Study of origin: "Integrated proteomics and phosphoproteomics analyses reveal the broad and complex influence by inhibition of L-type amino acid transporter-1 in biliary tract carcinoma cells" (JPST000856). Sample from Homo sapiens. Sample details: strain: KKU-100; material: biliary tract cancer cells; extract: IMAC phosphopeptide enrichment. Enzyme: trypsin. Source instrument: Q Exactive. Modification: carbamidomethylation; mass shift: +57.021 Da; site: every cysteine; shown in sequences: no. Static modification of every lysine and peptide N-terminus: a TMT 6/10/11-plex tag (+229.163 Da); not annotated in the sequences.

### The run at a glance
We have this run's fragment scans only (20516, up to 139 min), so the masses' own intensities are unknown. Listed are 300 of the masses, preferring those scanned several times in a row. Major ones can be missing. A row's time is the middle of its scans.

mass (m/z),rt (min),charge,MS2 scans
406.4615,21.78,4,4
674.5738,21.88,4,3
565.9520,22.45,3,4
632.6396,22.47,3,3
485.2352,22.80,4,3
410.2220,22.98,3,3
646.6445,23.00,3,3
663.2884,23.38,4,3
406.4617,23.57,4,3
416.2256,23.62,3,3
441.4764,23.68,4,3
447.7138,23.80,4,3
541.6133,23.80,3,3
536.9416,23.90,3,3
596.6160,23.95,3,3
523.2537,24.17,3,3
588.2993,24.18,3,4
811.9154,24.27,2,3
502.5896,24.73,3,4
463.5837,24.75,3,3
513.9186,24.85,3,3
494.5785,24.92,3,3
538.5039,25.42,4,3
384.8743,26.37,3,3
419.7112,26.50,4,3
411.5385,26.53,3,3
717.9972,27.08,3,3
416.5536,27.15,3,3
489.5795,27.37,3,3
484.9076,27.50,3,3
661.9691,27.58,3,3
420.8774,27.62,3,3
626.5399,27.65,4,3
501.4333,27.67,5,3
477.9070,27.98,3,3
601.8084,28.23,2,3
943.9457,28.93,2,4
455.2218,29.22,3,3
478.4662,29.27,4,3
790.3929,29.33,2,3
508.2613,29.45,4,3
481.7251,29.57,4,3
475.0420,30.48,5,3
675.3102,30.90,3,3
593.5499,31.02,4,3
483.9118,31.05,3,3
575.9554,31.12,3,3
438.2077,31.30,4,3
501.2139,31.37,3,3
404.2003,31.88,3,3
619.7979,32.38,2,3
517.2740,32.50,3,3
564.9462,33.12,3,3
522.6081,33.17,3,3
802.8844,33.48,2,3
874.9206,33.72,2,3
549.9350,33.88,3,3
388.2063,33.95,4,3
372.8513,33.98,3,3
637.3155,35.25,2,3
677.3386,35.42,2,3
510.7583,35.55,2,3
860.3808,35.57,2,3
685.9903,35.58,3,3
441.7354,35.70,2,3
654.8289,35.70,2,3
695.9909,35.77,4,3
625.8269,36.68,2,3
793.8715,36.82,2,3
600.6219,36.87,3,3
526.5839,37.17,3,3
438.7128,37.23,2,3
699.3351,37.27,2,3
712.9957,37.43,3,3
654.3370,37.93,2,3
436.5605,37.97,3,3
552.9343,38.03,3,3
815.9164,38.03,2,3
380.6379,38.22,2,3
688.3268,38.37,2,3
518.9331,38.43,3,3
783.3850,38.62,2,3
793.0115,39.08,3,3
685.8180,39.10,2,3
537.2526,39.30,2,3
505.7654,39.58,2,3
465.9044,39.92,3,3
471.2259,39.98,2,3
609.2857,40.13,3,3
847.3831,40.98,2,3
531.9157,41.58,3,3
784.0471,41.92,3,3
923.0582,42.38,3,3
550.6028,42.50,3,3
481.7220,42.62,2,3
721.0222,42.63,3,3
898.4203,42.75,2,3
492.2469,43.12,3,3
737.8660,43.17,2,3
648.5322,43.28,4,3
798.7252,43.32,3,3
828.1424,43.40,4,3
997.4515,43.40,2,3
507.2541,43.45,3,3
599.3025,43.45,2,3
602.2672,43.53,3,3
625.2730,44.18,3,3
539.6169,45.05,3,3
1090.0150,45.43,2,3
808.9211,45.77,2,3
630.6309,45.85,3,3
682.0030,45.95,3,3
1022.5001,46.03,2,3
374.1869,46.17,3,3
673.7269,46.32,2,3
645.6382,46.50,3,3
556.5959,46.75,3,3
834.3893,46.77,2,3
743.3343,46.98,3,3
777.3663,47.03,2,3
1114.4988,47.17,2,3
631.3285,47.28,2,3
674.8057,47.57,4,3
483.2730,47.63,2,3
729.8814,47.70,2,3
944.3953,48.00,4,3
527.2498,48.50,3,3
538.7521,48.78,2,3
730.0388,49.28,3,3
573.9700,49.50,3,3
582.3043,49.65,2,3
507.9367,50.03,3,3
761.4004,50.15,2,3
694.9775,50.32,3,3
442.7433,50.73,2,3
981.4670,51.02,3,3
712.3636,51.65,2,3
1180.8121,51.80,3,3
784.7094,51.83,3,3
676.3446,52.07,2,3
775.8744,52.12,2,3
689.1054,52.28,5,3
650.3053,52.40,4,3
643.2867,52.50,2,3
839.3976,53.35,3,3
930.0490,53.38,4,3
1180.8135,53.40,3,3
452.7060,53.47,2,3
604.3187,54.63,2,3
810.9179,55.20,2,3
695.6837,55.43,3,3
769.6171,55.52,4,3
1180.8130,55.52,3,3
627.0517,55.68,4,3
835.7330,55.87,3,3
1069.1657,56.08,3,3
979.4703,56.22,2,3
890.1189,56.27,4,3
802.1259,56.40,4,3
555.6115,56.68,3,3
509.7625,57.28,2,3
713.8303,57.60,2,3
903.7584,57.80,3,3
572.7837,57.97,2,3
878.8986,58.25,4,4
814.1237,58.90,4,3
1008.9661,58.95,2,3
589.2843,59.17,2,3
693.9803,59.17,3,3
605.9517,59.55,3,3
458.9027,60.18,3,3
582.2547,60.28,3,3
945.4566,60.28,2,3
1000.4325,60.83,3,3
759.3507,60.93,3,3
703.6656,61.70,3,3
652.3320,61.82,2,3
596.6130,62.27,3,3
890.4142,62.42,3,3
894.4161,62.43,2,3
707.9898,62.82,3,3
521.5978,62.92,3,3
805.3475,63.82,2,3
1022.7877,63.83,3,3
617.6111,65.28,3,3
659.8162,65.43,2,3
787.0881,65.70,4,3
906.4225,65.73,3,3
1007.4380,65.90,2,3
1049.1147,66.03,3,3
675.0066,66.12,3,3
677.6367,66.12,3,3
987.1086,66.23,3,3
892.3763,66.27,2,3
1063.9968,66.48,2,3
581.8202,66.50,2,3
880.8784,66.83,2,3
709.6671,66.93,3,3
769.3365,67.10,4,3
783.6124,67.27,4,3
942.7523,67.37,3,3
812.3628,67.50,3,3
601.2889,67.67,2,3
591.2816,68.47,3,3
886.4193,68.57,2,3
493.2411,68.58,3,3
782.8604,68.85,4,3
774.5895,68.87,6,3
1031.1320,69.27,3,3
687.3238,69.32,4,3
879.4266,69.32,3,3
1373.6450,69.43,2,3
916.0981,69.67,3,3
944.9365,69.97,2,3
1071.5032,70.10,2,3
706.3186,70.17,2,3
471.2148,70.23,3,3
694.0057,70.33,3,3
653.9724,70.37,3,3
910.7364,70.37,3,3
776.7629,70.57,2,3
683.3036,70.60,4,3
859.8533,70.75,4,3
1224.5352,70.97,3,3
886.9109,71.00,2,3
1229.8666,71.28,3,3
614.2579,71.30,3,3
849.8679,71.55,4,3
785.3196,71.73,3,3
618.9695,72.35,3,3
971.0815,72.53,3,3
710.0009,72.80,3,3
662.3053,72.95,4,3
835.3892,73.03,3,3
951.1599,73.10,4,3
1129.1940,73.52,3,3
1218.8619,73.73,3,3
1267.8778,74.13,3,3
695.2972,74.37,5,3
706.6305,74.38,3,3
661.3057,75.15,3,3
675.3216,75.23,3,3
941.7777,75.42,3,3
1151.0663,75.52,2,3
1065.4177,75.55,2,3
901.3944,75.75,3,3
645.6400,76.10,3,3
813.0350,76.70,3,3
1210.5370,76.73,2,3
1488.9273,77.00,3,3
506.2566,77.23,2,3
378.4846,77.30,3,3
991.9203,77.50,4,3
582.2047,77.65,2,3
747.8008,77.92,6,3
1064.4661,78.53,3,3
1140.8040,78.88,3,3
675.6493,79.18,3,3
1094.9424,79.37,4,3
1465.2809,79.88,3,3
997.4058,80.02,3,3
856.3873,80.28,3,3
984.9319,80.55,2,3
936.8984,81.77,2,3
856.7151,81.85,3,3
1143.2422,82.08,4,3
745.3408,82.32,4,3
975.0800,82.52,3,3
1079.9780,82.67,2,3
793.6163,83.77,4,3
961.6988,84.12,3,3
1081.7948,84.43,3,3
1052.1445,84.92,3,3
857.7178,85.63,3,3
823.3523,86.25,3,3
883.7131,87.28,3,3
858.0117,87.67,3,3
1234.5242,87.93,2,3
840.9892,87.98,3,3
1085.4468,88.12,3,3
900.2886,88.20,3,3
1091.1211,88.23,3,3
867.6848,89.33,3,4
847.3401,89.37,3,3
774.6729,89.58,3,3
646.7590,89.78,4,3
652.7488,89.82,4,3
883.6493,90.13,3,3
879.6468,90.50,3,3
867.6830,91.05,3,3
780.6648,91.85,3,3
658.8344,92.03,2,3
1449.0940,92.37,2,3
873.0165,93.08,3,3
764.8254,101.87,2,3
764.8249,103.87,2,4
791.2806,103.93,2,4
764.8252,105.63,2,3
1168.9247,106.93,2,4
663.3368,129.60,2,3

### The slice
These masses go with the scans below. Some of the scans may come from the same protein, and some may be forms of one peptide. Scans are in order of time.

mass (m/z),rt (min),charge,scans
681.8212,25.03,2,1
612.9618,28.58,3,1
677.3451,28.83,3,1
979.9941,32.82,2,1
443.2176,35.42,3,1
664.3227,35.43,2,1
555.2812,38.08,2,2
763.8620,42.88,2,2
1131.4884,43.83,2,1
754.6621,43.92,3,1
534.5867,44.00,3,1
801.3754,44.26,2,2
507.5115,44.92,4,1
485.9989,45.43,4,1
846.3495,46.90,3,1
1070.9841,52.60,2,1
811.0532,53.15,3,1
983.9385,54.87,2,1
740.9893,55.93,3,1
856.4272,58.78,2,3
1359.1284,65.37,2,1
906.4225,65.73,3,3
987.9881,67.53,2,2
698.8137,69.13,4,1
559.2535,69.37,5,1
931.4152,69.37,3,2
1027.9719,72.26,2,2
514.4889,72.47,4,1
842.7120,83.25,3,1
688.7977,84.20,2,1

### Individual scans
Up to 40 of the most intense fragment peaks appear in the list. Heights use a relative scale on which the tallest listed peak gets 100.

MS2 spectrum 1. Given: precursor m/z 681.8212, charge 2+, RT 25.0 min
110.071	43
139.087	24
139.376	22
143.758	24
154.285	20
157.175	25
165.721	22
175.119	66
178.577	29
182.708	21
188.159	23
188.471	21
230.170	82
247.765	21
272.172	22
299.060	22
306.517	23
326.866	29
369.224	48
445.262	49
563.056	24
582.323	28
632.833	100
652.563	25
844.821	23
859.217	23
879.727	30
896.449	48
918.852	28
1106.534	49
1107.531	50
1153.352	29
Putative peptide: SGAHSSAS[Phospho]PPR
Match confidence: 0.75
Competing matches: SGAHS[Phospho]SASPPR, 0.10; SGAHSS[Phospho]ASPPR, 0.10
Source protein: Negative elongation factor E (NELFE, P18615)
Assignments (best match): imm H = 110.07; y1+ = 175.12; cleaved tag = 230.17; y2+ = 272.17; y3+ = 369.22; b3+ = 445.26; b4+ = 582.32; precursor-H3PO4++ = 632.83; b8-H3PO4+ = 896.45

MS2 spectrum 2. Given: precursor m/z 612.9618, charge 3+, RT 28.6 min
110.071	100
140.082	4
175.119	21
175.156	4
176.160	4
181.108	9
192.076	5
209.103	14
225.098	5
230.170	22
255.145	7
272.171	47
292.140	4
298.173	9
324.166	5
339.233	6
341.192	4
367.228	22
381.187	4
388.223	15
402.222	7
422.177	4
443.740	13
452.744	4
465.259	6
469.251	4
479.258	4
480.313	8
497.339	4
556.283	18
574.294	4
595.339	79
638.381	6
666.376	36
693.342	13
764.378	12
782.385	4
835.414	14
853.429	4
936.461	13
Putative peptide: HLDAHTAAHSQS[Phospho]PR
Match confidence: 0.98
Source protein: Isoform 8 of SUN domain-containing protein 1 (SUN1, O94901-9)
Assignments: imm H = 110.07; y1+ = 175.12; int AH-CO = 181.11; int AH = 209.10; int HS = 225.10; cleaved tag = 230.17; y2-NH3+ = 255.15; y2+ = 272.17; b3++ = 298.17; a1+ = 339.23; y3-H3PO4+ = 341.19; b1+ = 367.23; int AHTA = 381.19; b5++ = 402.22; b6-H2O++ = 443.74; b6++ = 452.74; y4-H3PO4+ = 469.25; b7-H2O++ = 479.26; b2+ = 480.31; y5-H3PO4+ = 556.28; b3+ = 595.34; a4+ = 638.38; b4+ = 666.38; y6-H3PO4+ = 693.34; y7-H3PO4+ = 764.38; y8-H3PO4+ = 835.41; y9-H3PO4+ = 936.46

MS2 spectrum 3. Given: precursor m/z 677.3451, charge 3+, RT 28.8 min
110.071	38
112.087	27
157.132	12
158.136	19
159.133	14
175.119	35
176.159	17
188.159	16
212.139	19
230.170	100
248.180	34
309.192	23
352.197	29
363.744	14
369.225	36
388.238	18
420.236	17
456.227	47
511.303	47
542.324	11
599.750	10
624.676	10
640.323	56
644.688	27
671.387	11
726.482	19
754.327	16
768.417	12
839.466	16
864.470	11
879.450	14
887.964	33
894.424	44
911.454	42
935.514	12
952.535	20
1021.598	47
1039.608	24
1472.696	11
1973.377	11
Putative peptide: GTHDRDPS[Phospho]EKPPR
Match confidence: 0.99
Source protein: Cytoplasmic 60S subunit biogenesis factor ZNF622 (ZNF622, Q969S3)
Assignments: imm H = 110.07; imm R-NH3 = 112.09; y1+ = 175.12; cleaved tag = 230.17; y3-NH3+ = 352.20; y4++ = 363.74; y3+ = 369.23; b2+ = 388.24; b6++ = 456.23; y7-H3PO4++ = 511.30; b4+ = 640.32; precursor-H3PO4+++ = 644.69; y4+ = 726.48; b6-NH3+ = 894.42; b6+ = 911.45; y7-H3PO4+ = 1021.60

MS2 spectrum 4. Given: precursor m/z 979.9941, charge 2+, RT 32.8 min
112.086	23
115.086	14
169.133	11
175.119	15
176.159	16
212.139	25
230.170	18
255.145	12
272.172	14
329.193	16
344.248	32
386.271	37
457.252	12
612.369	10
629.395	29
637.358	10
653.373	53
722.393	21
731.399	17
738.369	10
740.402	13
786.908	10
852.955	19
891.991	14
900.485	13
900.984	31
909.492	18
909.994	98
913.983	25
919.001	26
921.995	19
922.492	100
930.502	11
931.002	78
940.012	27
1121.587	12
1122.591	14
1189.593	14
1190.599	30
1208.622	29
Putative peptide: RERPSGPES[Phospho]PVQGPR as its M+1 isotope
Match confidence: 0.95
Source protein: Histone-lysine N-methyltransferase 2B (KMT2B, Q9UMN6)
Assignments: imm R-NH3 = 112.09; y1+ = 175.12; cleaved tag = 230.17; y2-NH3+ = 255.15; y2+ = 272.17; y3+ = 329.19; b1+ = 386.27; y4+ = 457.25; y6+ = 653.37; y7-H3PO4+ = 722.39; precursor-H3PO4++ = 930.50; precursor-H3PO4++ isotope = 931.00; b8-NH3+ = 1121.59; b8-NH3+ isotope = 1122.59; y12-H3PO4+ = 1189.59; y12-H3PO4+ isotope = 1190.60

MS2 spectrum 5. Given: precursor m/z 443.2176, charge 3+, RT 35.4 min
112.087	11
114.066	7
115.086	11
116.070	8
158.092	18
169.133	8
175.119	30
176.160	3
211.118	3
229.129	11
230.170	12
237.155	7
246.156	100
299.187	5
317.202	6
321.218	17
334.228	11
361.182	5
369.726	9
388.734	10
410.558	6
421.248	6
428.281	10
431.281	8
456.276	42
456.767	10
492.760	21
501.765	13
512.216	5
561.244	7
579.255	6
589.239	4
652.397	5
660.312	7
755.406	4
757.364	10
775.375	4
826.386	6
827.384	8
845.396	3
Putative peptide: SRPVS[Phospho]MDAR
Match confidence: 0.99
Source protein: Serine/threonine-protein kinase 10 (STK10, O94804)
Assignments: imm R-NH3 = 112.09; y1-NH3+ = 158.09; y1+ = 175.12; y2-NH3+ = 229.13; cleaved tag = 230.17; b2++ = 237.16; y2+ = 246.16; b1+ = 317.20; y3+ = 361.18; b5-H3PO4++ = 369.73; precursor-H3PO4+++ = 410.56; b2-NH3+ = 456.28; b7-H3PO4++ = 492.76; y5-H3PO4+ = 561.24; b4-NH3+ = 652.40; y6-H3PO4+ = 660.31; y7-H3PO4+ = 757.36

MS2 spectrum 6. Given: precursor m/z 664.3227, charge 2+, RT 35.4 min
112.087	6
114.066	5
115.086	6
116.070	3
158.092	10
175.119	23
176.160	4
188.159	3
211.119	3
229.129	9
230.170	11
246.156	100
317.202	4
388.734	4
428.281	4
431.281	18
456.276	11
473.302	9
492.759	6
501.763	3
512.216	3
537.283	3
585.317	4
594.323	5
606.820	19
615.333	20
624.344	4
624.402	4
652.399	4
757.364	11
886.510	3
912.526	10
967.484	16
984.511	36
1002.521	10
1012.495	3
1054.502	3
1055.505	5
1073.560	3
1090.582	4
The same neutral mass as scan 5, in a different charge state and at about the same time. The peaks in common include scan 5's b1+, y1+ and y2+.
Putative peptide: SRPVS[Phospho]MDAR
Match confidence: 0.99
Source protein: Serine/threonine-protein kinase 10 (STK10, O94804)
Assignments: imm R-NH3 = 112.09; y1-NH3+ = 158.09; y1+ = 175.12; y2-NH3+ = 229.13; cleaved tag = 230.17; y2+ = 246.16; b1+ = 317.20; b2-NH3+ = 456.28; b2+ = 473.30; b7-H3PO4++ = 492.76; precursor-H3PO4++ = 615.33; b4-NH3+ = 652.40; y7-H3PO4+ = 757.36; b7-H3PO4+ = 984.51

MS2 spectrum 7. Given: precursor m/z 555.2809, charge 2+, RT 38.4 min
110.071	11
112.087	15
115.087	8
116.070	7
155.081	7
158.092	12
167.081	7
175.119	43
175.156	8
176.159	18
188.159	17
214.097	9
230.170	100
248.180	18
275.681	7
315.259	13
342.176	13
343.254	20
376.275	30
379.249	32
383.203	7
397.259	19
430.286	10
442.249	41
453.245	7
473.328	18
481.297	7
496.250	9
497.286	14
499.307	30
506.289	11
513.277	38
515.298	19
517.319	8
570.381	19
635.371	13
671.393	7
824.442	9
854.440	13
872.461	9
Putative peptide: LSS[Phospho]PGPSR
Match confidence: 0.98
Source protein: Thioredoxin reductase 3 (TXNRD3, Q86VQ6)
Assignments: imm R-NH3 = 112.09; y1-NH3+ = 158.09; y1+ = 175.12; cleaved tag = 230.17; a1+ = 315.26; y3-NH3+ = 342.18; b1+ = 343.25; b2+ = 430.29; y5-NH3+ = 496.25; b3-H3PO4+ = 499.31; precursor-H3PO4++ = 506.29; y5+ = 513.28

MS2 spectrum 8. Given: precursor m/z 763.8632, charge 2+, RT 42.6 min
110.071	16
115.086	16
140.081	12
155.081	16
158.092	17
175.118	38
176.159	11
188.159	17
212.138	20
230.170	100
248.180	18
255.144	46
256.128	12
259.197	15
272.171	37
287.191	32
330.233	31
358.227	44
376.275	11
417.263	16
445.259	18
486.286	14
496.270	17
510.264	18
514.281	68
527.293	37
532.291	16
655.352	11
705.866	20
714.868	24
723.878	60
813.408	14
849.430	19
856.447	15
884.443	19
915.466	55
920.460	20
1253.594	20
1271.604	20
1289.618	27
Putative peptide: GASS[Phospho]PYGAPGTPR
Match confidence: 0.98
Source protein: Telomere-associated protein RIF1 (RIF1, Q5UIP0)
Assignments: int PG = 155.08; y1-NH3+ = 158.09; y1+ = 175.12; cleaved tag = 230.17; y2-NH3+ = 255.14; int PGT = 256.13; a1+ = 259.20; y2+ = 272.17; b1+ = 287.19; a2+ = 330.23; b2+ = 358.23; a3+ = 417.26; b3+ = 445.26; y5-NH3+ = 510.26; b4-H3PO4+ = 514.28; y5+ = 527.29; y7+ = 655.35; precursor-H3PO4++ = 714.87; y9+ = 915.47

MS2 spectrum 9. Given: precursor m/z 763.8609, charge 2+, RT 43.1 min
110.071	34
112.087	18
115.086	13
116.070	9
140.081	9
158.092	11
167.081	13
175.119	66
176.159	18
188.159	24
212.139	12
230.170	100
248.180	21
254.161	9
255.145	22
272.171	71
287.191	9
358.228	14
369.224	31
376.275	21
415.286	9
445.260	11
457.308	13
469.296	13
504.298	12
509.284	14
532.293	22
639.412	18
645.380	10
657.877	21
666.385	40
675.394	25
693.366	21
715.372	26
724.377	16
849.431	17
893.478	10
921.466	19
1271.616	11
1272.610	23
The same precursor as scan 8. A modification may sit on another residue here, which would move the fragments between the two sites. Shared peaks include scan 8's b1+, b2+, b3+, y1+ and y2+.
Putative peptide: GASSPYGAPGT[Phospho]PR
Match confidence: 0.98
Source protein: Telomere-associated protein RIF1 (RIF1, Q5UIP0)
Assignments: imm R-NH3 = 112.09; y1-NH3+ = 158.09; y1+ = 175.12; cleaved tag = 230.17; y2-H2O+ = 254.16; y2-NH3+ = 255.15; y2+ = 272.17; b1+ = 287.19; b2+ = 358.23; b3+ = 445.26; a4+ = 504.30; y5-H3PO4+ = 509.28; b4+ = 532.29; b7+ = 849.43

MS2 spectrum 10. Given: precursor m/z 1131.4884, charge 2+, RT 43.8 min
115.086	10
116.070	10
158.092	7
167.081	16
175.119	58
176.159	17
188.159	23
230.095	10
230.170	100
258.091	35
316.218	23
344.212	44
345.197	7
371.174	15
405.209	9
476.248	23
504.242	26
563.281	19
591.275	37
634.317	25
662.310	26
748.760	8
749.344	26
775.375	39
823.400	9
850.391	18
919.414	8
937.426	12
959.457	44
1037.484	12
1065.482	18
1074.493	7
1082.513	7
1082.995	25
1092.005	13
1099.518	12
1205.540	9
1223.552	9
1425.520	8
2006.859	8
Putative peptide: NCSASTSQAS[Phospho]PSPCITER
Match confidence: 0.80
Competing matches: NCSASTSQASPS[Phospho]PCITER, 0.15
Source protein: a variant or close relative of ADP-ribosylation factor-like protein 6-interacting protein 4 (ARL6IP4, Q66PJ3)
Assignments (best match): y1-NH3+ = 158.09; y1+ = 175.12; int PC-CO = 230.10; cleaved tag = 230.17; int PC = 258.09; a1+ = 316.22; b1+ = 344.21; int PCI = 371.17; y3+ = 405.21; a2+ = 476.25; b2+ = 504.24; a3+ = 563.28; b3+ = 591.28; a4+ = 634.32; b4+ = 662.31; b5+ = 749.34; y6+ = 775.38; b6+ = 850.39; b7-H2O+ = 919.41; b7+ = 937.43; y8+ = 959.46; a8+ = 1037.48; b8+ = 1065.48; y10-H3PO4+ = 1099.52; b10-H3PO4+ = 1205.54

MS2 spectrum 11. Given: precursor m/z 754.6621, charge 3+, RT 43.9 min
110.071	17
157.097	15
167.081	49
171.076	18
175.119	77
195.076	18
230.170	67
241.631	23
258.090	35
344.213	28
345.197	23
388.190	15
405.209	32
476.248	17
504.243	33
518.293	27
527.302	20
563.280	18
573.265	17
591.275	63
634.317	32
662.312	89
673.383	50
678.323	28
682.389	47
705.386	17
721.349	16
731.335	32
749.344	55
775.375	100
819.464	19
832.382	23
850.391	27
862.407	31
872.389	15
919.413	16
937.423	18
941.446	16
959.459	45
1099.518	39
Putative peptide: NCSASTSQAS[Phospho]PSPCITER
Match confidence: 0.99
Source protein: a variant or close relative of ADP-ribosylation factor-like protein 6-interacting protein 4 (ARL6IP4, Q66PJ3)
Assignments: y1+ = 175.12; cleaved tag = 230.17; int PC = 258.09; b1+ = 344.21; y6++ = 388.19; y3+ = 405.21; a2+ = 476.25; b2+ = 504.24; y4+ = 518.29; a3+ = 563.28; b3-H2O+ = 573.27; b3+ = 591.28; a4+ = 634.32; b4+ = 662.31; y5+ = 678.32; a5+ = 721.35; b5-H2O+ = 731.34; b5+ = 749.34; y6+ = 775.38; b6-H2O+ = 832.38; b6+ = 850.39; y7+ = 862.41; b7-H2O+ = 919.41; b7+ = 937.42; y8-H2O+ = 941.45; y8+ = 959.46; y10-H3PO4+ = 1099.52

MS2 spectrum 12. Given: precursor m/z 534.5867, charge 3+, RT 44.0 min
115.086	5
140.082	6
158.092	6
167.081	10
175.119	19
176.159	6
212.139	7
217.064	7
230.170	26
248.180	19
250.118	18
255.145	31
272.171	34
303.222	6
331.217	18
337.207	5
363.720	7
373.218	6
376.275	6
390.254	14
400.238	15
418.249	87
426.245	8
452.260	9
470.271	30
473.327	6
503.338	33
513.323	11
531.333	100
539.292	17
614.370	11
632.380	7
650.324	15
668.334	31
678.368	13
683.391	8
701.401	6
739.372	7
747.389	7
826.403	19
Putative peptide: TSLM[Oxidation]SAES[Phospho]PTPR
Match confidence: 0.99
Source protein: Presenilin-2 (PSEN2, P49810)
Assignments: y1-NH3+ = 158.09; y1+ = 175.12; cleaved tag = 230.17; y2-NH3+ = 255.15; y2+ = 272.17; a1+ = 303.22; b1+ = 331.22; y3+ = 373.22; a2+ = 390.25; b2-H2O+ = 400.24; b2+ = 418.25; y4-H2O+ = 452.26; y4+ = 470.27; a3+ = 503.34; b3-H2O+ = 513.32; b3+ = 531.33; y5-H3PO4+ = 539.29; b4-CH4SO+ = 614.37; y6-H3PO4+ = 668.33; b4+ = 678.37; b5-CH4SO+ = 701.40; y7-H3PO4+ = 739.37; b5-H2O+ = 747.39; y8-H3PO4+ = 826.40

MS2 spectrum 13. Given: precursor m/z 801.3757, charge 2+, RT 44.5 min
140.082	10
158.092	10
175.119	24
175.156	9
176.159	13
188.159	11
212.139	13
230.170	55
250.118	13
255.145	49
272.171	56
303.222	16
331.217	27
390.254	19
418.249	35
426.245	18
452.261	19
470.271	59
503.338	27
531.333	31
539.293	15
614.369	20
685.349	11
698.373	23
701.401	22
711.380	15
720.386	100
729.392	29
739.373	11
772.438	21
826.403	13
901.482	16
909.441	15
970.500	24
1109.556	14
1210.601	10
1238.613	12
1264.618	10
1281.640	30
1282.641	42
The same neutral mass as scan 12, in a different charge state. Shared peaks include scan 12's b1+, b2+, b3+, y1+, y2+ and y4+.
Putative peptide: TSLM[Oxidation]SAES[Phospho]PTPR
Match confidence: 0.90
Competing matches: TSLM[Oxidation]SAESPT[Phospho]PR, 0.05
Source protein: Presenilin-2 (PSEN2, P49810)
Assignments (best match): y1-NH3+ = 158.09; y1+ = 175.12; cleaved tag = 230.17; y2-NH3+ = 255.15; y2+ = 272.17; a1+ = 303.22; b1+ = 331.22; a2+ = 390.25; b2+ = 418.25; y4-H2O+ = 452.26; y4+ = 470.27; a3+ = 503.34; b3+ = 531.33; y5-H3PO4+ = 539.29; b4-CH4SO+ = 614.37; b5-CH4SO+ = 701.40; y7-H3PO4+ = 739.37; b6-CH4SO+ = 772.44; y8-H3PO4+ = 826.40; b7-CH4SO+ = 901.48

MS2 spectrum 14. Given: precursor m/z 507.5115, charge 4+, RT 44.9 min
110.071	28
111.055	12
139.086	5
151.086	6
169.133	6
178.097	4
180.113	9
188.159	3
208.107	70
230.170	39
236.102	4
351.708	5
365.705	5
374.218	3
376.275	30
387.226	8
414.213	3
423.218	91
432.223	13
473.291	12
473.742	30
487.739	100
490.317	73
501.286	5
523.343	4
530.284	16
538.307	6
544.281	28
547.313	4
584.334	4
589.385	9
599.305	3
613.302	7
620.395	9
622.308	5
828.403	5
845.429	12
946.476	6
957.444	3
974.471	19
Putative peptide: RSQEDEISS[Phospho]PVNK
Match confidence: 0.70
Competing matches: RSQEDEIS[Phospho]SPVNK, 0.25
Source protein: Telomere-associated protein RIF1 (RIF1, Q5UIP0)
Assignments (best match): cleaved tag = 230.17; b4++ = 365.71; y1+ = 376.28; b5-H2O++ = 414.21; b5++ = 423.22; y2-NH3+ = 473.29; b6++ = 487.74; y2+ = 490.32; b7++ = 544.28; b3-NH3+ = 584.33; y3+ = 589.39; b9-H3PO4++ = 622.31; b5-NH3+ = 828.40; b5+ = 845.43; a6+ = 946.48; b6-NH3+ = 957.44; b6+ = 974.47

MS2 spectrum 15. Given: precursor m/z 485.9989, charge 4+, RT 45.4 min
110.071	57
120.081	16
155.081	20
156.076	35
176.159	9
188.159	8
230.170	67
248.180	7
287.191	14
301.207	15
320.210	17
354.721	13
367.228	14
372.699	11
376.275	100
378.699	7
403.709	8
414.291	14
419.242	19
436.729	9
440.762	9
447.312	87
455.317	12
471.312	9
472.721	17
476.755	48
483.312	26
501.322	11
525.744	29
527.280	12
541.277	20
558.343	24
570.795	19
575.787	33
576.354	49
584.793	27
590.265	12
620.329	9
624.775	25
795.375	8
Putative peptide: GPVRS[Phospho]EDESVEAK
Match confidence: 0.99
Source protein: Histone-lysine N-methyltransferase 2B (KMT2B, Q9UMN6)
Assignments: cleaved tag = 230.17; b1+ = 287.19; b4++ = 320.21; b5-H3PO4++ = 354.72; y1+ = 376.28; b5++ = 403.71; b6-H3PO4++ = 419.24; y2+ = 447.31; a3+ = 455.32; b7-H3PO4++ = 476.76; b3+ = 483.31; b7++ = 525.74; b8-H3PO4++ = 541.28; y3-H2O+ = 558.34; y3+ = 576.35; b9-H3PO4++ = 584.79; b8++ = 590.27; b9-H2O++ = 624.78

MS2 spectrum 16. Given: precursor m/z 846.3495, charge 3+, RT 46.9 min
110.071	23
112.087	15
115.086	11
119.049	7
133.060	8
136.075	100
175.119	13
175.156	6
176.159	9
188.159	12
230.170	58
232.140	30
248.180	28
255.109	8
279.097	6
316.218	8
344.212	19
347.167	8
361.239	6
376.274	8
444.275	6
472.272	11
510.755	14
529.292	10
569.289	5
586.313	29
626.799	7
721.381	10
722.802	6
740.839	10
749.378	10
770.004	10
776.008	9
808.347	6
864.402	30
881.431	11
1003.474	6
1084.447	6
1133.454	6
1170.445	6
Putative peptide: NQGGYDRYS[Phospho]GGNYRDNYDN
Match confidence: 0.95
Source protein: RNA-binding protein 3 (RBM3, P98179)
Assignments: imm R-NH3 = 112.09; y1+ = 133.06; imm Y = 136.08; cleaved tag = 230.17; int YD = 279.10; a1+ = 316.22; b1+ = 344.21; a2+ = 444.28; b2+ = 472.27; b7++ = 510.76; b3+ = 529.29; b4-NH3+ = 569.29; b4+ = 586.31; b9-H3PO4++ = 626.80; a5+ = 721.38; b12-H3PO4++ = 740.84; b5+ = 749.38; b6+ = 864.40; b7-NH3+ = 1003.47; y10-NH3+ = 1170.45

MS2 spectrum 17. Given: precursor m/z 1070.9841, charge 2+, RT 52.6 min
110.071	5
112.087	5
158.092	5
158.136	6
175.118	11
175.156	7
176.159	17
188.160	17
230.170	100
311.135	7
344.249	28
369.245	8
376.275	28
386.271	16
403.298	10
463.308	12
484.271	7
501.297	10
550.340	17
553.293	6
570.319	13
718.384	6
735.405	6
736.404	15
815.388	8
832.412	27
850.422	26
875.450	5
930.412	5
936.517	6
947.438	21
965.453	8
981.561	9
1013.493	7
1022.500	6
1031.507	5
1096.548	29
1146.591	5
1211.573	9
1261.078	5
Putative peptide: RDSFDN[Deamidated]CS[Phospho]LGESSK
Match confidence: 0.75
Competing matches: RDS[Phospho]FDNCSLGESSK as its M+1 isotope, 0.10; other, 0.15
Source protein: Telomere-associated protein RIF1 (RIF1, Q5UIP0)
Assignments (best match): imm R-NH3 = 112.09; cleaved tag = 230.17; y1+ = 376.28; b1+ = 386.27; y2+ = 463.31; b2-NH3+ = 484.27; b2+ = 501.30; y3+ = 550.34; b3-H2O+ = 570.32; b4+ = 735.41; y5+ = 736.40; b5-H2O+ = 832.41; b5+ = 850.42; b6-H2O+ = 947.44; b6+ = 965.45

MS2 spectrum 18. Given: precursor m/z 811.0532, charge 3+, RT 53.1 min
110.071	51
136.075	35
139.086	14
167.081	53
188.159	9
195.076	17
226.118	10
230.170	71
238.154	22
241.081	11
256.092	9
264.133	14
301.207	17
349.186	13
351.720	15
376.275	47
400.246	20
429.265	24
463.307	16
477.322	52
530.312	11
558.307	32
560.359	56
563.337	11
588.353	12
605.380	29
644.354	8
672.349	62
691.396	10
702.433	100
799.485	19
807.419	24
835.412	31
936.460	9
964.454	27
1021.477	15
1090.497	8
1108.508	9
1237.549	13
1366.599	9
Putative peptide: AQENYEGSEEVS[Phospho]PPQTK
Match confidence: 0.99
Source protein: Ubiquitin carboxyl-terminal hydrolase 9X (USP9X, Q93008)
Assignments: imm Y = 136.08; int PQ = 226.12; cleaved tag = 230.17; b1+ = 301.21; y4++ = 351.72; y1+ = 376.28; y5++ = 400.25; b2+ = 429.27; y2+ = 477.32; a3+ = 530.31; b3+ = 558.31; y3-NH3+ = 588.35; y3+ = 605.38; a4+ = 644.35; b4+ = 672.35; y4+ = 702.43; y5+ = 799.49; a5+ = 807.42; b5+ = 835.41; a6+ = 936.46; b6+ = 964.45; b7+ = 1021.48; b8-H2O+ = 1090.50; b8+ = 1108.51; b9+ = 1237.55; b10+ = 1366.60

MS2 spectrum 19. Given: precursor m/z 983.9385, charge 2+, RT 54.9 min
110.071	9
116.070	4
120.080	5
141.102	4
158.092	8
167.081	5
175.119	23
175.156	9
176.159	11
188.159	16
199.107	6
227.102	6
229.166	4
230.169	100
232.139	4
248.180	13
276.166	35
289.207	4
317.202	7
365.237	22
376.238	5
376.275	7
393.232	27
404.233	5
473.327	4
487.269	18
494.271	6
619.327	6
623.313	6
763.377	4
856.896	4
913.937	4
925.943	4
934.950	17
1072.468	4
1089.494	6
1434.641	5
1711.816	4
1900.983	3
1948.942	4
Putative peptide: YPEGSS[Phospho]EEREAFTR
Match confidence: 0.90
Competing matches: YPEGS[Phospho]SEEREAFTR, 0.05
Source protein: Protein-glutamine gamma-glutamyltransferase 2 (TGM2, P21980)
Assignments (best match): imm F = 120.08; y1-NH3+ = 158.09; y1+ = 175.12; cleaved tag = 230.17; y2+ = 276.17; a1+ = 365.24; b1+ = 393.23; y4+ = 494.27; b3+ = 619.33; y5+ = 623.31; b5+ = 763.38; precursor-H3PO4++ = 934.95

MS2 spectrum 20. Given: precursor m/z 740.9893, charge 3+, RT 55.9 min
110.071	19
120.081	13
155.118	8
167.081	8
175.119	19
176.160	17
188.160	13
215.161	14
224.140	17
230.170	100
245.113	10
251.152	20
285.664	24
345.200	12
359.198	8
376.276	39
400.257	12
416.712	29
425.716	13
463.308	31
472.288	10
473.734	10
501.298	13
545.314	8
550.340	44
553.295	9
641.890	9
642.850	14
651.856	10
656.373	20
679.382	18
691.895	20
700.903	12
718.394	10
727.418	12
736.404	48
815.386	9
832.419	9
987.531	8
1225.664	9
Putative peptide: RDS[Phospho]FDNCS[Phospho]LGESSK as its M+1 isotope
Match confidence: 0.99
Source protein: Telomere-associated protein RIF1 (RIF1, Q5UIP0)
Assignments: imm F = 120.08; cleaved tag = 230.17; b2++ = 251.15; b3-H3PO4++ = 285.66; b4-H3PO4++ = 359.20; y1+ = 376.28; b5-H3PO4++ = 416.71; y2+ = 463.31; b6-H3PO4++ = 473.73; b2+ = 501.30; y3+ = 550.34; y4+ = 679.38; y5-H2O+ = 718.39; y5+ = 736.40; b5-H3PO4+ = 832.42

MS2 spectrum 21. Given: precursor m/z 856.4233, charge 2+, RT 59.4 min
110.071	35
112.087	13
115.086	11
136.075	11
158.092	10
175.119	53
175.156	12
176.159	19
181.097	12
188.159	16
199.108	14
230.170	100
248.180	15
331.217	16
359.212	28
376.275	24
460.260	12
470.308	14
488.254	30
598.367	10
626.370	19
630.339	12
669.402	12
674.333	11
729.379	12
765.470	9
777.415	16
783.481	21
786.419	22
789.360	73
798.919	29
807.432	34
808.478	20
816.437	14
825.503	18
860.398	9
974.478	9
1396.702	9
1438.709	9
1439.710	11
Putative peptide: EEWDARQS[Phospho]IIR
Match confidence: 0.99
Source protein: ADP-ribosylation factor-like protein 6-interacting protein 4 (ARL6IP4, Q66PJ3)
Assignments: imm R-NH3 = 112.09; y1-NH3+ = 158.09; y1+ = 175.12; cleaved tag = 230.17; a1+ = 331.22; b1+ = 359.21; a2+ = 460.26; y4-H3PO4+ = 470.31; b2+ = 488.25; y5-H3PO4+ = 598.37; b3+ = 674.33; b4+ = 789.36; precursor-H3PO4++ = 807.43; y7-H3PO4+ = 825.50; b5+ = 860.40

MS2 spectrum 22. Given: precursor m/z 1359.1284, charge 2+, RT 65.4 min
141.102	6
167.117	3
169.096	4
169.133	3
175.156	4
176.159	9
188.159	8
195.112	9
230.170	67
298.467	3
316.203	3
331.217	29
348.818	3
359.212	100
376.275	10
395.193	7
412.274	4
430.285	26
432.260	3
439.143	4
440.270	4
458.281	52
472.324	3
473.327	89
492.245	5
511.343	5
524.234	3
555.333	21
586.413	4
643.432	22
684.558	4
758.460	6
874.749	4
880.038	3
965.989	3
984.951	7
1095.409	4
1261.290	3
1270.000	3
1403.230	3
Putative peptide: EVPPPPAEES[Phospho]EEEDDDGLPK
Match confidence: 0.90
Source protein: Anthrax toxin receptor 1 (ANTXR1, Q9H6X2)
Assignments: int PA-CO = 141.10; int PP-CO = 167.12; int PA = 169.10; int PP = 195.11; cleaved tag = 230.17; a1+ = 331.22; b1+ = 359.21; y1+ = 376.28; int PPAE = 395.19; a2+ = 430.29; b2-H2O+ = 440.27; b2+ = 458.28; y2+ = 473.33; int PPPAE = 492.25; int PPAEE = 524.23; b3+ = 555.33; y3+ = 586.41; y4+ = 643.43; y5+ = 758.46

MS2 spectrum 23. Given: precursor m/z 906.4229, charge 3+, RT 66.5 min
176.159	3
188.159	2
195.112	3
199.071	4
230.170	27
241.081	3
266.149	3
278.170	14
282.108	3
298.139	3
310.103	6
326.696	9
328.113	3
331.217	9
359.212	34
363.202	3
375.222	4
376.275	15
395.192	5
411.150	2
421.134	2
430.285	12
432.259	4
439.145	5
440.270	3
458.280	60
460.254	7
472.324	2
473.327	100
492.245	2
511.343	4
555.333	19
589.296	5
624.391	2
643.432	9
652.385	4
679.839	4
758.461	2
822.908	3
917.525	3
The same neutral mass as scan 22, at another charge. Shared peaks include scan 22's b1+, b2+, b3+, y1+, y2+, y4+ and y5+.
Putative peptide: EVPPPPAEES[Phospho]EEEDDDGLPK
Match confidence: 0.90
Source protein: Anthrax toxin receptor 1 (ANTXR1, Q9H6X2)
Assignments: int PP = 195.11; cleaved tag = 230.17; int PPA = 266.15; int PAE = 298.14; a1+ = 331.22; b1+ = 359.21; int PPPA = 363.20; y1+ = 376.28; int PPAE = 395.19; a2+ = 430.29; b2-H2O+ = 440.27; b2+ = 458.28; int PPPPA = 460.25; y2+ = 473.33; int PPPAE = 492.25; b3+ = 555.33; int PPPPAE = 589.30; a4+ = 624.39; y4+ = 643.43; b4+ = 652.39; y5+ = 758.46; b7+ = 917.53

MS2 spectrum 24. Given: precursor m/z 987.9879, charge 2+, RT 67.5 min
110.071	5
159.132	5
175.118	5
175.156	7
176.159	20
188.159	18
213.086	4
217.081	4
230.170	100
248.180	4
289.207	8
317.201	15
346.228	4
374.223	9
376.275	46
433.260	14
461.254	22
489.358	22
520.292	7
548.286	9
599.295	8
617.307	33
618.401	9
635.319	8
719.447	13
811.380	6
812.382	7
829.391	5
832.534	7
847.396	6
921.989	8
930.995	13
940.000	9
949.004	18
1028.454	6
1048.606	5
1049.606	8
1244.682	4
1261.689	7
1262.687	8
Putative peptide: SGSSS[Phospho]PDSEITELK
Match confidence: 0.60
Competing matches: SGSSSPDS[Phospho]EITELK, 0.40
Source protein: CTP synthase 1 (CTPS1, P17812)
Assignments (best match): int PD = 213.09; int SE = 217.08; cleaved tag = 230.17; a1+ = 289.21; b1+ = 317.20; a2+ = 346.23; b2+ = 374.22; y1+ = 376.28; a3+ = 433.26; b3+ = 461.25; y2+ = 489.36; a4+ = 520.29; b4+ = 548.29; b5-H3PO4+ = 617.31; y3+ = 618.40; y4+ = 719.45; b7-H3PO4+ = 829.39; y5+ = 832.53; y7+ = 1048.61

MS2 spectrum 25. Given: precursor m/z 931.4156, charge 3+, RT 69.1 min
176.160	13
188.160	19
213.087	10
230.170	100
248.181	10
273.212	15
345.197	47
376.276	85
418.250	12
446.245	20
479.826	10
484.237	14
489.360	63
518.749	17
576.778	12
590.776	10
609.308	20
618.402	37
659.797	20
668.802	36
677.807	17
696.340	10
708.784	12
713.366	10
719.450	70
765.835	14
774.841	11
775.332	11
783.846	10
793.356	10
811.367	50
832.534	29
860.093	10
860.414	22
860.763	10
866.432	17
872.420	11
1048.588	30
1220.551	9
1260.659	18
Putative peptide: DTYSDRS[Phospho]GSSSPDS[Phospho]EITELK
Match confidence: 0.80
Competing matches: DTYSDRSGS[Phospho]SSPDS[Phospho]EITELK, 0.10; DTYSDRSGSSS[Phospho]PDS[Phospho]EITELK, 0.05
Source protein: CTP synthase 1 (CTPS1, P17812)
Assignments (best match): int PD = 213.09; cleaved tag = 230.17; b1+ = 345.20; y1+ = 376.28; a2+ = 418.25; b2+ = 446.25; b6++ = 484.24; y2+ = 489.36; b7-H3PO4++ = 518.75; b9-H3PO4++ = 590.78; b3+ = 609.31; y3+ = 618.40; b11-H3PO4++ = 677.81; b4+ = 696.34; y4+ = 719.45; b13-H3PO4++ = 783.85; b5-H2O+ = 793.36; b5+ = 811.37; y5+ = 832.53

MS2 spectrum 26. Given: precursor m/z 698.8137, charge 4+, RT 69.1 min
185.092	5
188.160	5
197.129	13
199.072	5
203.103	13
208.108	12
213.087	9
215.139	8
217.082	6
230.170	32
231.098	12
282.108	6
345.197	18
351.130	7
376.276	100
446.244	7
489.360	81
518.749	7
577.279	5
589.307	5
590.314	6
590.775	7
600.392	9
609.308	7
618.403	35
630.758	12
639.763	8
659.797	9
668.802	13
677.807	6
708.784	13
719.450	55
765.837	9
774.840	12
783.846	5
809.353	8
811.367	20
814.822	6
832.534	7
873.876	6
Putative peptide: DTYSDRS[Phospho]GSSSPDS[Phospho]EITELK
Match confidence: 0.65
Competing matches: DTYSDRSGS[Phospho]SSPDS[Phospho]EITELK, 0.10; DTYSDRS[Phospho]GSSS[Phospho]PDSEITELK, 0.10
Source protein: CTP synthase 1 (CTPS1, P17812)
Assignments (best match): int SP = 185.09; int IT-H2O = 197.13; int TE-CO = 203.10; int PD = 213.09; int IT = 215.14; cleaved tag = 230.17; int TE = 231.10; b1+ = 345.20; y1+ = 376.28; b2+ = 446.24; y2+ = 489.36; b7-H3PO4++ = 518.75; b9-H3PO4++ = 590.78; y3-H2O+ = 600.39; b3+ = 609.31; y3+ = 618.40; b9-H2O++ = 630.76; b9++ = 639.76; b11-H3PO4++ = 677.81; y4+ = 719.45; b13-H3PO4++ = 783.85; b5+ = 811.37; y5+ = 832.53

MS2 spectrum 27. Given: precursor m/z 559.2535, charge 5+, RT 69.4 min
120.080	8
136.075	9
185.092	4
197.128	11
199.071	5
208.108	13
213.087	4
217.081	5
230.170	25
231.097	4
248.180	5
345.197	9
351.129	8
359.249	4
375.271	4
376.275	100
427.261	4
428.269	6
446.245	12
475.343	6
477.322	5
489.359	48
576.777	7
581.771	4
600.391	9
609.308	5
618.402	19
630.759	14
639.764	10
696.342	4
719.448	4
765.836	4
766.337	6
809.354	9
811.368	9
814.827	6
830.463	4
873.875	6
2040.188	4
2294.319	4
Putative peptide: DTYSDRS[Phospho]GSSS[Phospho]PDSEITELK
Match confidence: 0.25
Competing matches: DTYSDRSGS[Phospho]SS[Phospho]PDSEITELK, 0.20; DTYSDRS[Phospho]GS[Phospho]SSPDSEITELK, 0.15; DTYSDRS[Phospho]GSS[Phospho]SPDSEITELK, 0.05; other, 0.35
Source protein: CTP synthase 1 (CTPS1, P17812), if the peptide is right
Assignments (best match): imm Y = 136.08; int PD-CO = 185.09; int SE-H2O = 199.07; int PD = 213.09; int SE = 217.08; cleaved tag = 230.17; int TE = 231.10; b1+ = 345.20; y1-NH3+ = 359.25; y1+ = 376.28; b2+ = 446.25; y2+ = 489.36; y3-H2O+ = 600.39; b3+ = 609.31; y3+ = 618.40; b9-H2O++ = 630.76; b9++ = 639.76; b4+ = 696.34; y4+ = 719.45; b5+ = 811.37

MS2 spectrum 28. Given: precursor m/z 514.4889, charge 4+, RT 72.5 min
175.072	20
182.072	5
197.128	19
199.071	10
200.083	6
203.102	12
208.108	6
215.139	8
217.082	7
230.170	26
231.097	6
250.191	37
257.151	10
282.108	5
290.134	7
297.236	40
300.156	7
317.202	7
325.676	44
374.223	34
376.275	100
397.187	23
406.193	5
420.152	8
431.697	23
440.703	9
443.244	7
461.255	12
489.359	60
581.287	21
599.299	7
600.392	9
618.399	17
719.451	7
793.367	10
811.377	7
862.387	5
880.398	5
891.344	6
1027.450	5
Putative peptide: SGSS[Phospho]S[Phospho]PDSEITELK
Match confidence: 0.65
Competing matches: SGSSS[Phospho]PDS[Phospho]EITELK, 0.25; other, 0.10
Source protein: CTP synthase 1 (CTPS1, P17812)
Assignments (best match): cleaved tag = 230.17; b1+ = 317.20; b2+ = 374.22; y1+ = 376.28; b3-H2O+ = 443.24; b3+ = 461.26; y2+ = 489.36; y3-H2O+ = 600.39; y3+ = 618.40; y4+ = 719.45

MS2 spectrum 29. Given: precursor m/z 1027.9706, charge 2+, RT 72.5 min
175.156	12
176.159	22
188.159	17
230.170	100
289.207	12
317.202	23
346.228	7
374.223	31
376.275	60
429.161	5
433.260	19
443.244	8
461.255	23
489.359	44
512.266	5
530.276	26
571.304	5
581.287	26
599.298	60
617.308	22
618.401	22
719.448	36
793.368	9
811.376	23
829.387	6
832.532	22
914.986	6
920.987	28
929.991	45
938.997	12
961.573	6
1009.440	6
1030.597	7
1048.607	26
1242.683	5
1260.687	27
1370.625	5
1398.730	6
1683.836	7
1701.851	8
Putative peptide: SGSSS[Phospho]PDS[Phospho]EITELK
Match confidence: 0.45
Competing matches: SGSS[Phospho]SPDS[Phospho]EITELK, 0.30; SGSS[Phospho]S[Phospho]PDSEITELK, 0.20
Source protein: CTP synthase 1 (CTPS1, P17812)
Assignments (best match): cleaved tag = 230.17; a1+ = 289.21; b1+ = 317.20; a2+ = 346.23; b2+ = 374.22; y1+ = 376.28; a3+ = 433.26; b3-H2O+ = 443.24; b3+ = 461.26; y2+ = 489.36; b4-H2O+ = 530.28; b5-H3PO4+ = 617.31; y3+ = 618.40; y4+ = 719.45; b7-H3PO4+ = 829.39; y5+ = 832.53; y6+ = 961.57; y7-H3PO4+ = 1030.60; y9-H3PO4+ = 1242.68

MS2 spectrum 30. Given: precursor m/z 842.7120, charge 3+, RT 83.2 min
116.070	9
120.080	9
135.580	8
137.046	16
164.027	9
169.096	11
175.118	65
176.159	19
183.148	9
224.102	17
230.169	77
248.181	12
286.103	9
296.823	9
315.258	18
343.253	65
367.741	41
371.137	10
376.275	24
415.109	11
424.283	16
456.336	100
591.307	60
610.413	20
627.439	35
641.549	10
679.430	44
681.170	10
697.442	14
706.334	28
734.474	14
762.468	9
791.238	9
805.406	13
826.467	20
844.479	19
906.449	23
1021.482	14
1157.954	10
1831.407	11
Putative peptide: ILPGSM[Oxidation]IVS[Phospho]S[Phospho]DDTVDSTIDR
Match confidence: 0.99
Source protein: Lariat debranching enzyme (DBR1, Q9UK59)
Assignments: y1+ = 175.12; cleaved tag = 230.17; a1+ = 315.26; b1+ = 343.25; b2+ = 456.34; y5+ = 591.31; b4+ = 610.41; b5-H2O+ = 679.43; b5+ = 697.44; y6+ = 706.33; y7+ = 805.41; b6-H2O+ = 826.47; b6+ = 844.48; y8+ = 906.45; y9+ = 1021.48

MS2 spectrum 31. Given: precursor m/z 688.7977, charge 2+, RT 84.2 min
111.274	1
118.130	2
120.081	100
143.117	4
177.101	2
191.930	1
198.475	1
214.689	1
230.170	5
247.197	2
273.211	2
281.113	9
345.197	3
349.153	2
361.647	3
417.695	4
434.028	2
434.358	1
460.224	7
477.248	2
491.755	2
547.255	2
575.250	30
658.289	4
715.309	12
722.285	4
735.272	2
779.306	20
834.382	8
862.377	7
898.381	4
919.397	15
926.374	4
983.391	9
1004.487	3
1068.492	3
Putative peptide: DDDM[Oxidation]GFGLFD
Match confidence: 0.99
Source protein: Large ribosomal subunit protein P2 (RPLP2, P05387) (or a close relative)
Assignments: imm F = 120.08; cleaved tag = 230.17; y2+ = 281.11; b1+ = 345.20; b2+ = 460.22; a3+ = 547.26; b3+ = 575.25; b4-CH4SO+ = 658.29; b5-CH4SO+ = 715.31; b4+ = 722.29; b5+ = 779.31; b6-CH4SO+ = 862.38; a6+ = 898.38; b7-CH4SO+ = 919.40; b6+ = 926.37; b7+ = 983.39

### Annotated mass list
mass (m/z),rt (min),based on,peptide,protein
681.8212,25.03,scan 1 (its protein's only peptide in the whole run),SGAHSSAS[Phospho]PPR (site uncertain),NELFE (rests on one peptide)
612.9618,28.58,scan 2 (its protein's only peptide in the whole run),HLDAHTAAHSQS[Phospho]PR,SUN1 (rests on one peptide)
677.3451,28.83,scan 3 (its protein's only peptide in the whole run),GTHDRDPS[Phospho]EKPPR,ZNF622 (rests on one peptide)
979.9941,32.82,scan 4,RERPSGPES[Phospho]PVQGPR as its M+1 isotope,KMT2B
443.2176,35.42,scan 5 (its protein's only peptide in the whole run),SRPVS[Phospho]MDAR,STK10 (rests on one peptide)
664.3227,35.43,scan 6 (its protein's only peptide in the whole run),SRPVS[Phospho]MDAR,STK10 (rests on one peptide)
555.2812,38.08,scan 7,LSS[Phospho]PGPSR,TXNRD3
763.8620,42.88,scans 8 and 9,GASS[Phospho]PYGAPGTPR,RIF1
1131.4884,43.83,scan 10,NCSASTSQAS[Phospho]PSPCITER (site uncertain),a variant or close relative of ARL6IP4
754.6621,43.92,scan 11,NCSASTSQAS[Phospho]PSPCITER,a variant or close relative of ARL6IP4
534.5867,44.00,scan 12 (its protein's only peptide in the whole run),TSLM[Oxidation]SAES[Phospho]PTPR,PSEN2 (rests on one peptide)
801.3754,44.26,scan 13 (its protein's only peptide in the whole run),TSLM[Oxidation]SAES[Phospho]PTPR (site uncertain),PSEN2 (rests on one peptide)
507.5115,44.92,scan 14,RSQEDEISS[Phospho]PVNK (site uncertain),RIF1
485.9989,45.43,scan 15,GPVRS[Phospho]EDESVEAK,KMT2B
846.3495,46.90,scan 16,NQGGYDRYS[Phospho]GGNYRDNYDN,RBM3
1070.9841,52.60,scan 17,RDSFDN[Deamidated]CS[Phospho]LGESSK (modification uncertain),RIF1
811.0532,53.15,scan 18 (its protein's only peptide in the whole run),AQENYEGSEEVS[Phospho]PPQTK,USP9X (rests on one peptide)
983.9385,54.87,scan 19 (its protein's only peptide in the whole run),YPEGSS[Phospho]EEREAFTR (site uncertain),TGM2 (rests on one peptide)
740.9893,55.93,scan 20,RDS[Phospho]FDNCS[Phospho]LGESSK as its M+1 isotope,RIF1
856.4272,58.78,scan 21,EEWDARQS[Phospho]IIR,ARL6IP4
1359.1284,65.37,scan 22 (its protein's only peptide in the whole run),EVPPPPAEES[Phospho]EEEDDDGLPK,ANTXR1 (rests on one peptide)
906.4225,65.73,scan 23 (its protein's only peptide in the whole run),EVPPPPAEES[Phospho]EEEDDDGLPK,ANTXR1 (rests on one peptide)
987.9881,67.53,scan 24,SGSSS[Phospho]PDSEITELK (site uncertain),CTPS1
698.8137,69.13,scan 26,DTYSDRS[Phospho]GSSSPDS[Phospho]EITELK (site uncertain),CTPS1
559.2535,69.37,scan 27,DTYSDRS[Phospho]GSSS[Phospho]PDSEITELK (only a guess),"CTPS1, if the peptide is right"
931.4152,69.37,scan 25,DTYSDRS[Phospho]GSSSPDS[Phospho]EITELK (site uncertain),CTPS1
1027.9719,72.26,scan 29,SGSSS[Phospho]PDS[Phospho]EITELK (site uncertain),CTPS1
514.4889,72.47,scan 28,SGSS[Phospho]S[Phospho]PDSEITELK (site uncertain),CTPS1
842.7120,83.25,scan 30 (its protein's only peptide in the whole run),ILPGSM[Oxidation]IVS[Phospho]S[Phospho]DDTVDSTIDR,DBR1 (rests on one peptide)
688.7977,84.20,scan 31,DDDM[Oxidation]GFGLFD,RPLP2 (or a close relative)

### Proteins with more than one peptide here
- Scans 4 and 15: 2 peptides of Histone-lysine N-methyltransferase 2B (KMT2B, Q9UMN6). These scans cover residues 840-867 of its 2715 residues.
- Scans 8, 9, 14, 17 and 20: 3 peptides of Telomere-associated protein RIF1 (RIF1, Q5UIP0). These scans cover residues 399-411, 1686-1699 and 2188-2200 of its 2472 residues.
- Scans 10, 11 and 21: 2 peptides of ADP-ribosylation factor-like protein 6-interacting protein 4 (ARL6IP4, Q66PJ3) or of its close relatives.
- Scans 24, 25, 26, 28 and 29: 2 peptides of CTP synthase 1 (CTPS1, P17812). These scans cover residues 565-584 of its 591 residues. Scan 27 may belong here too.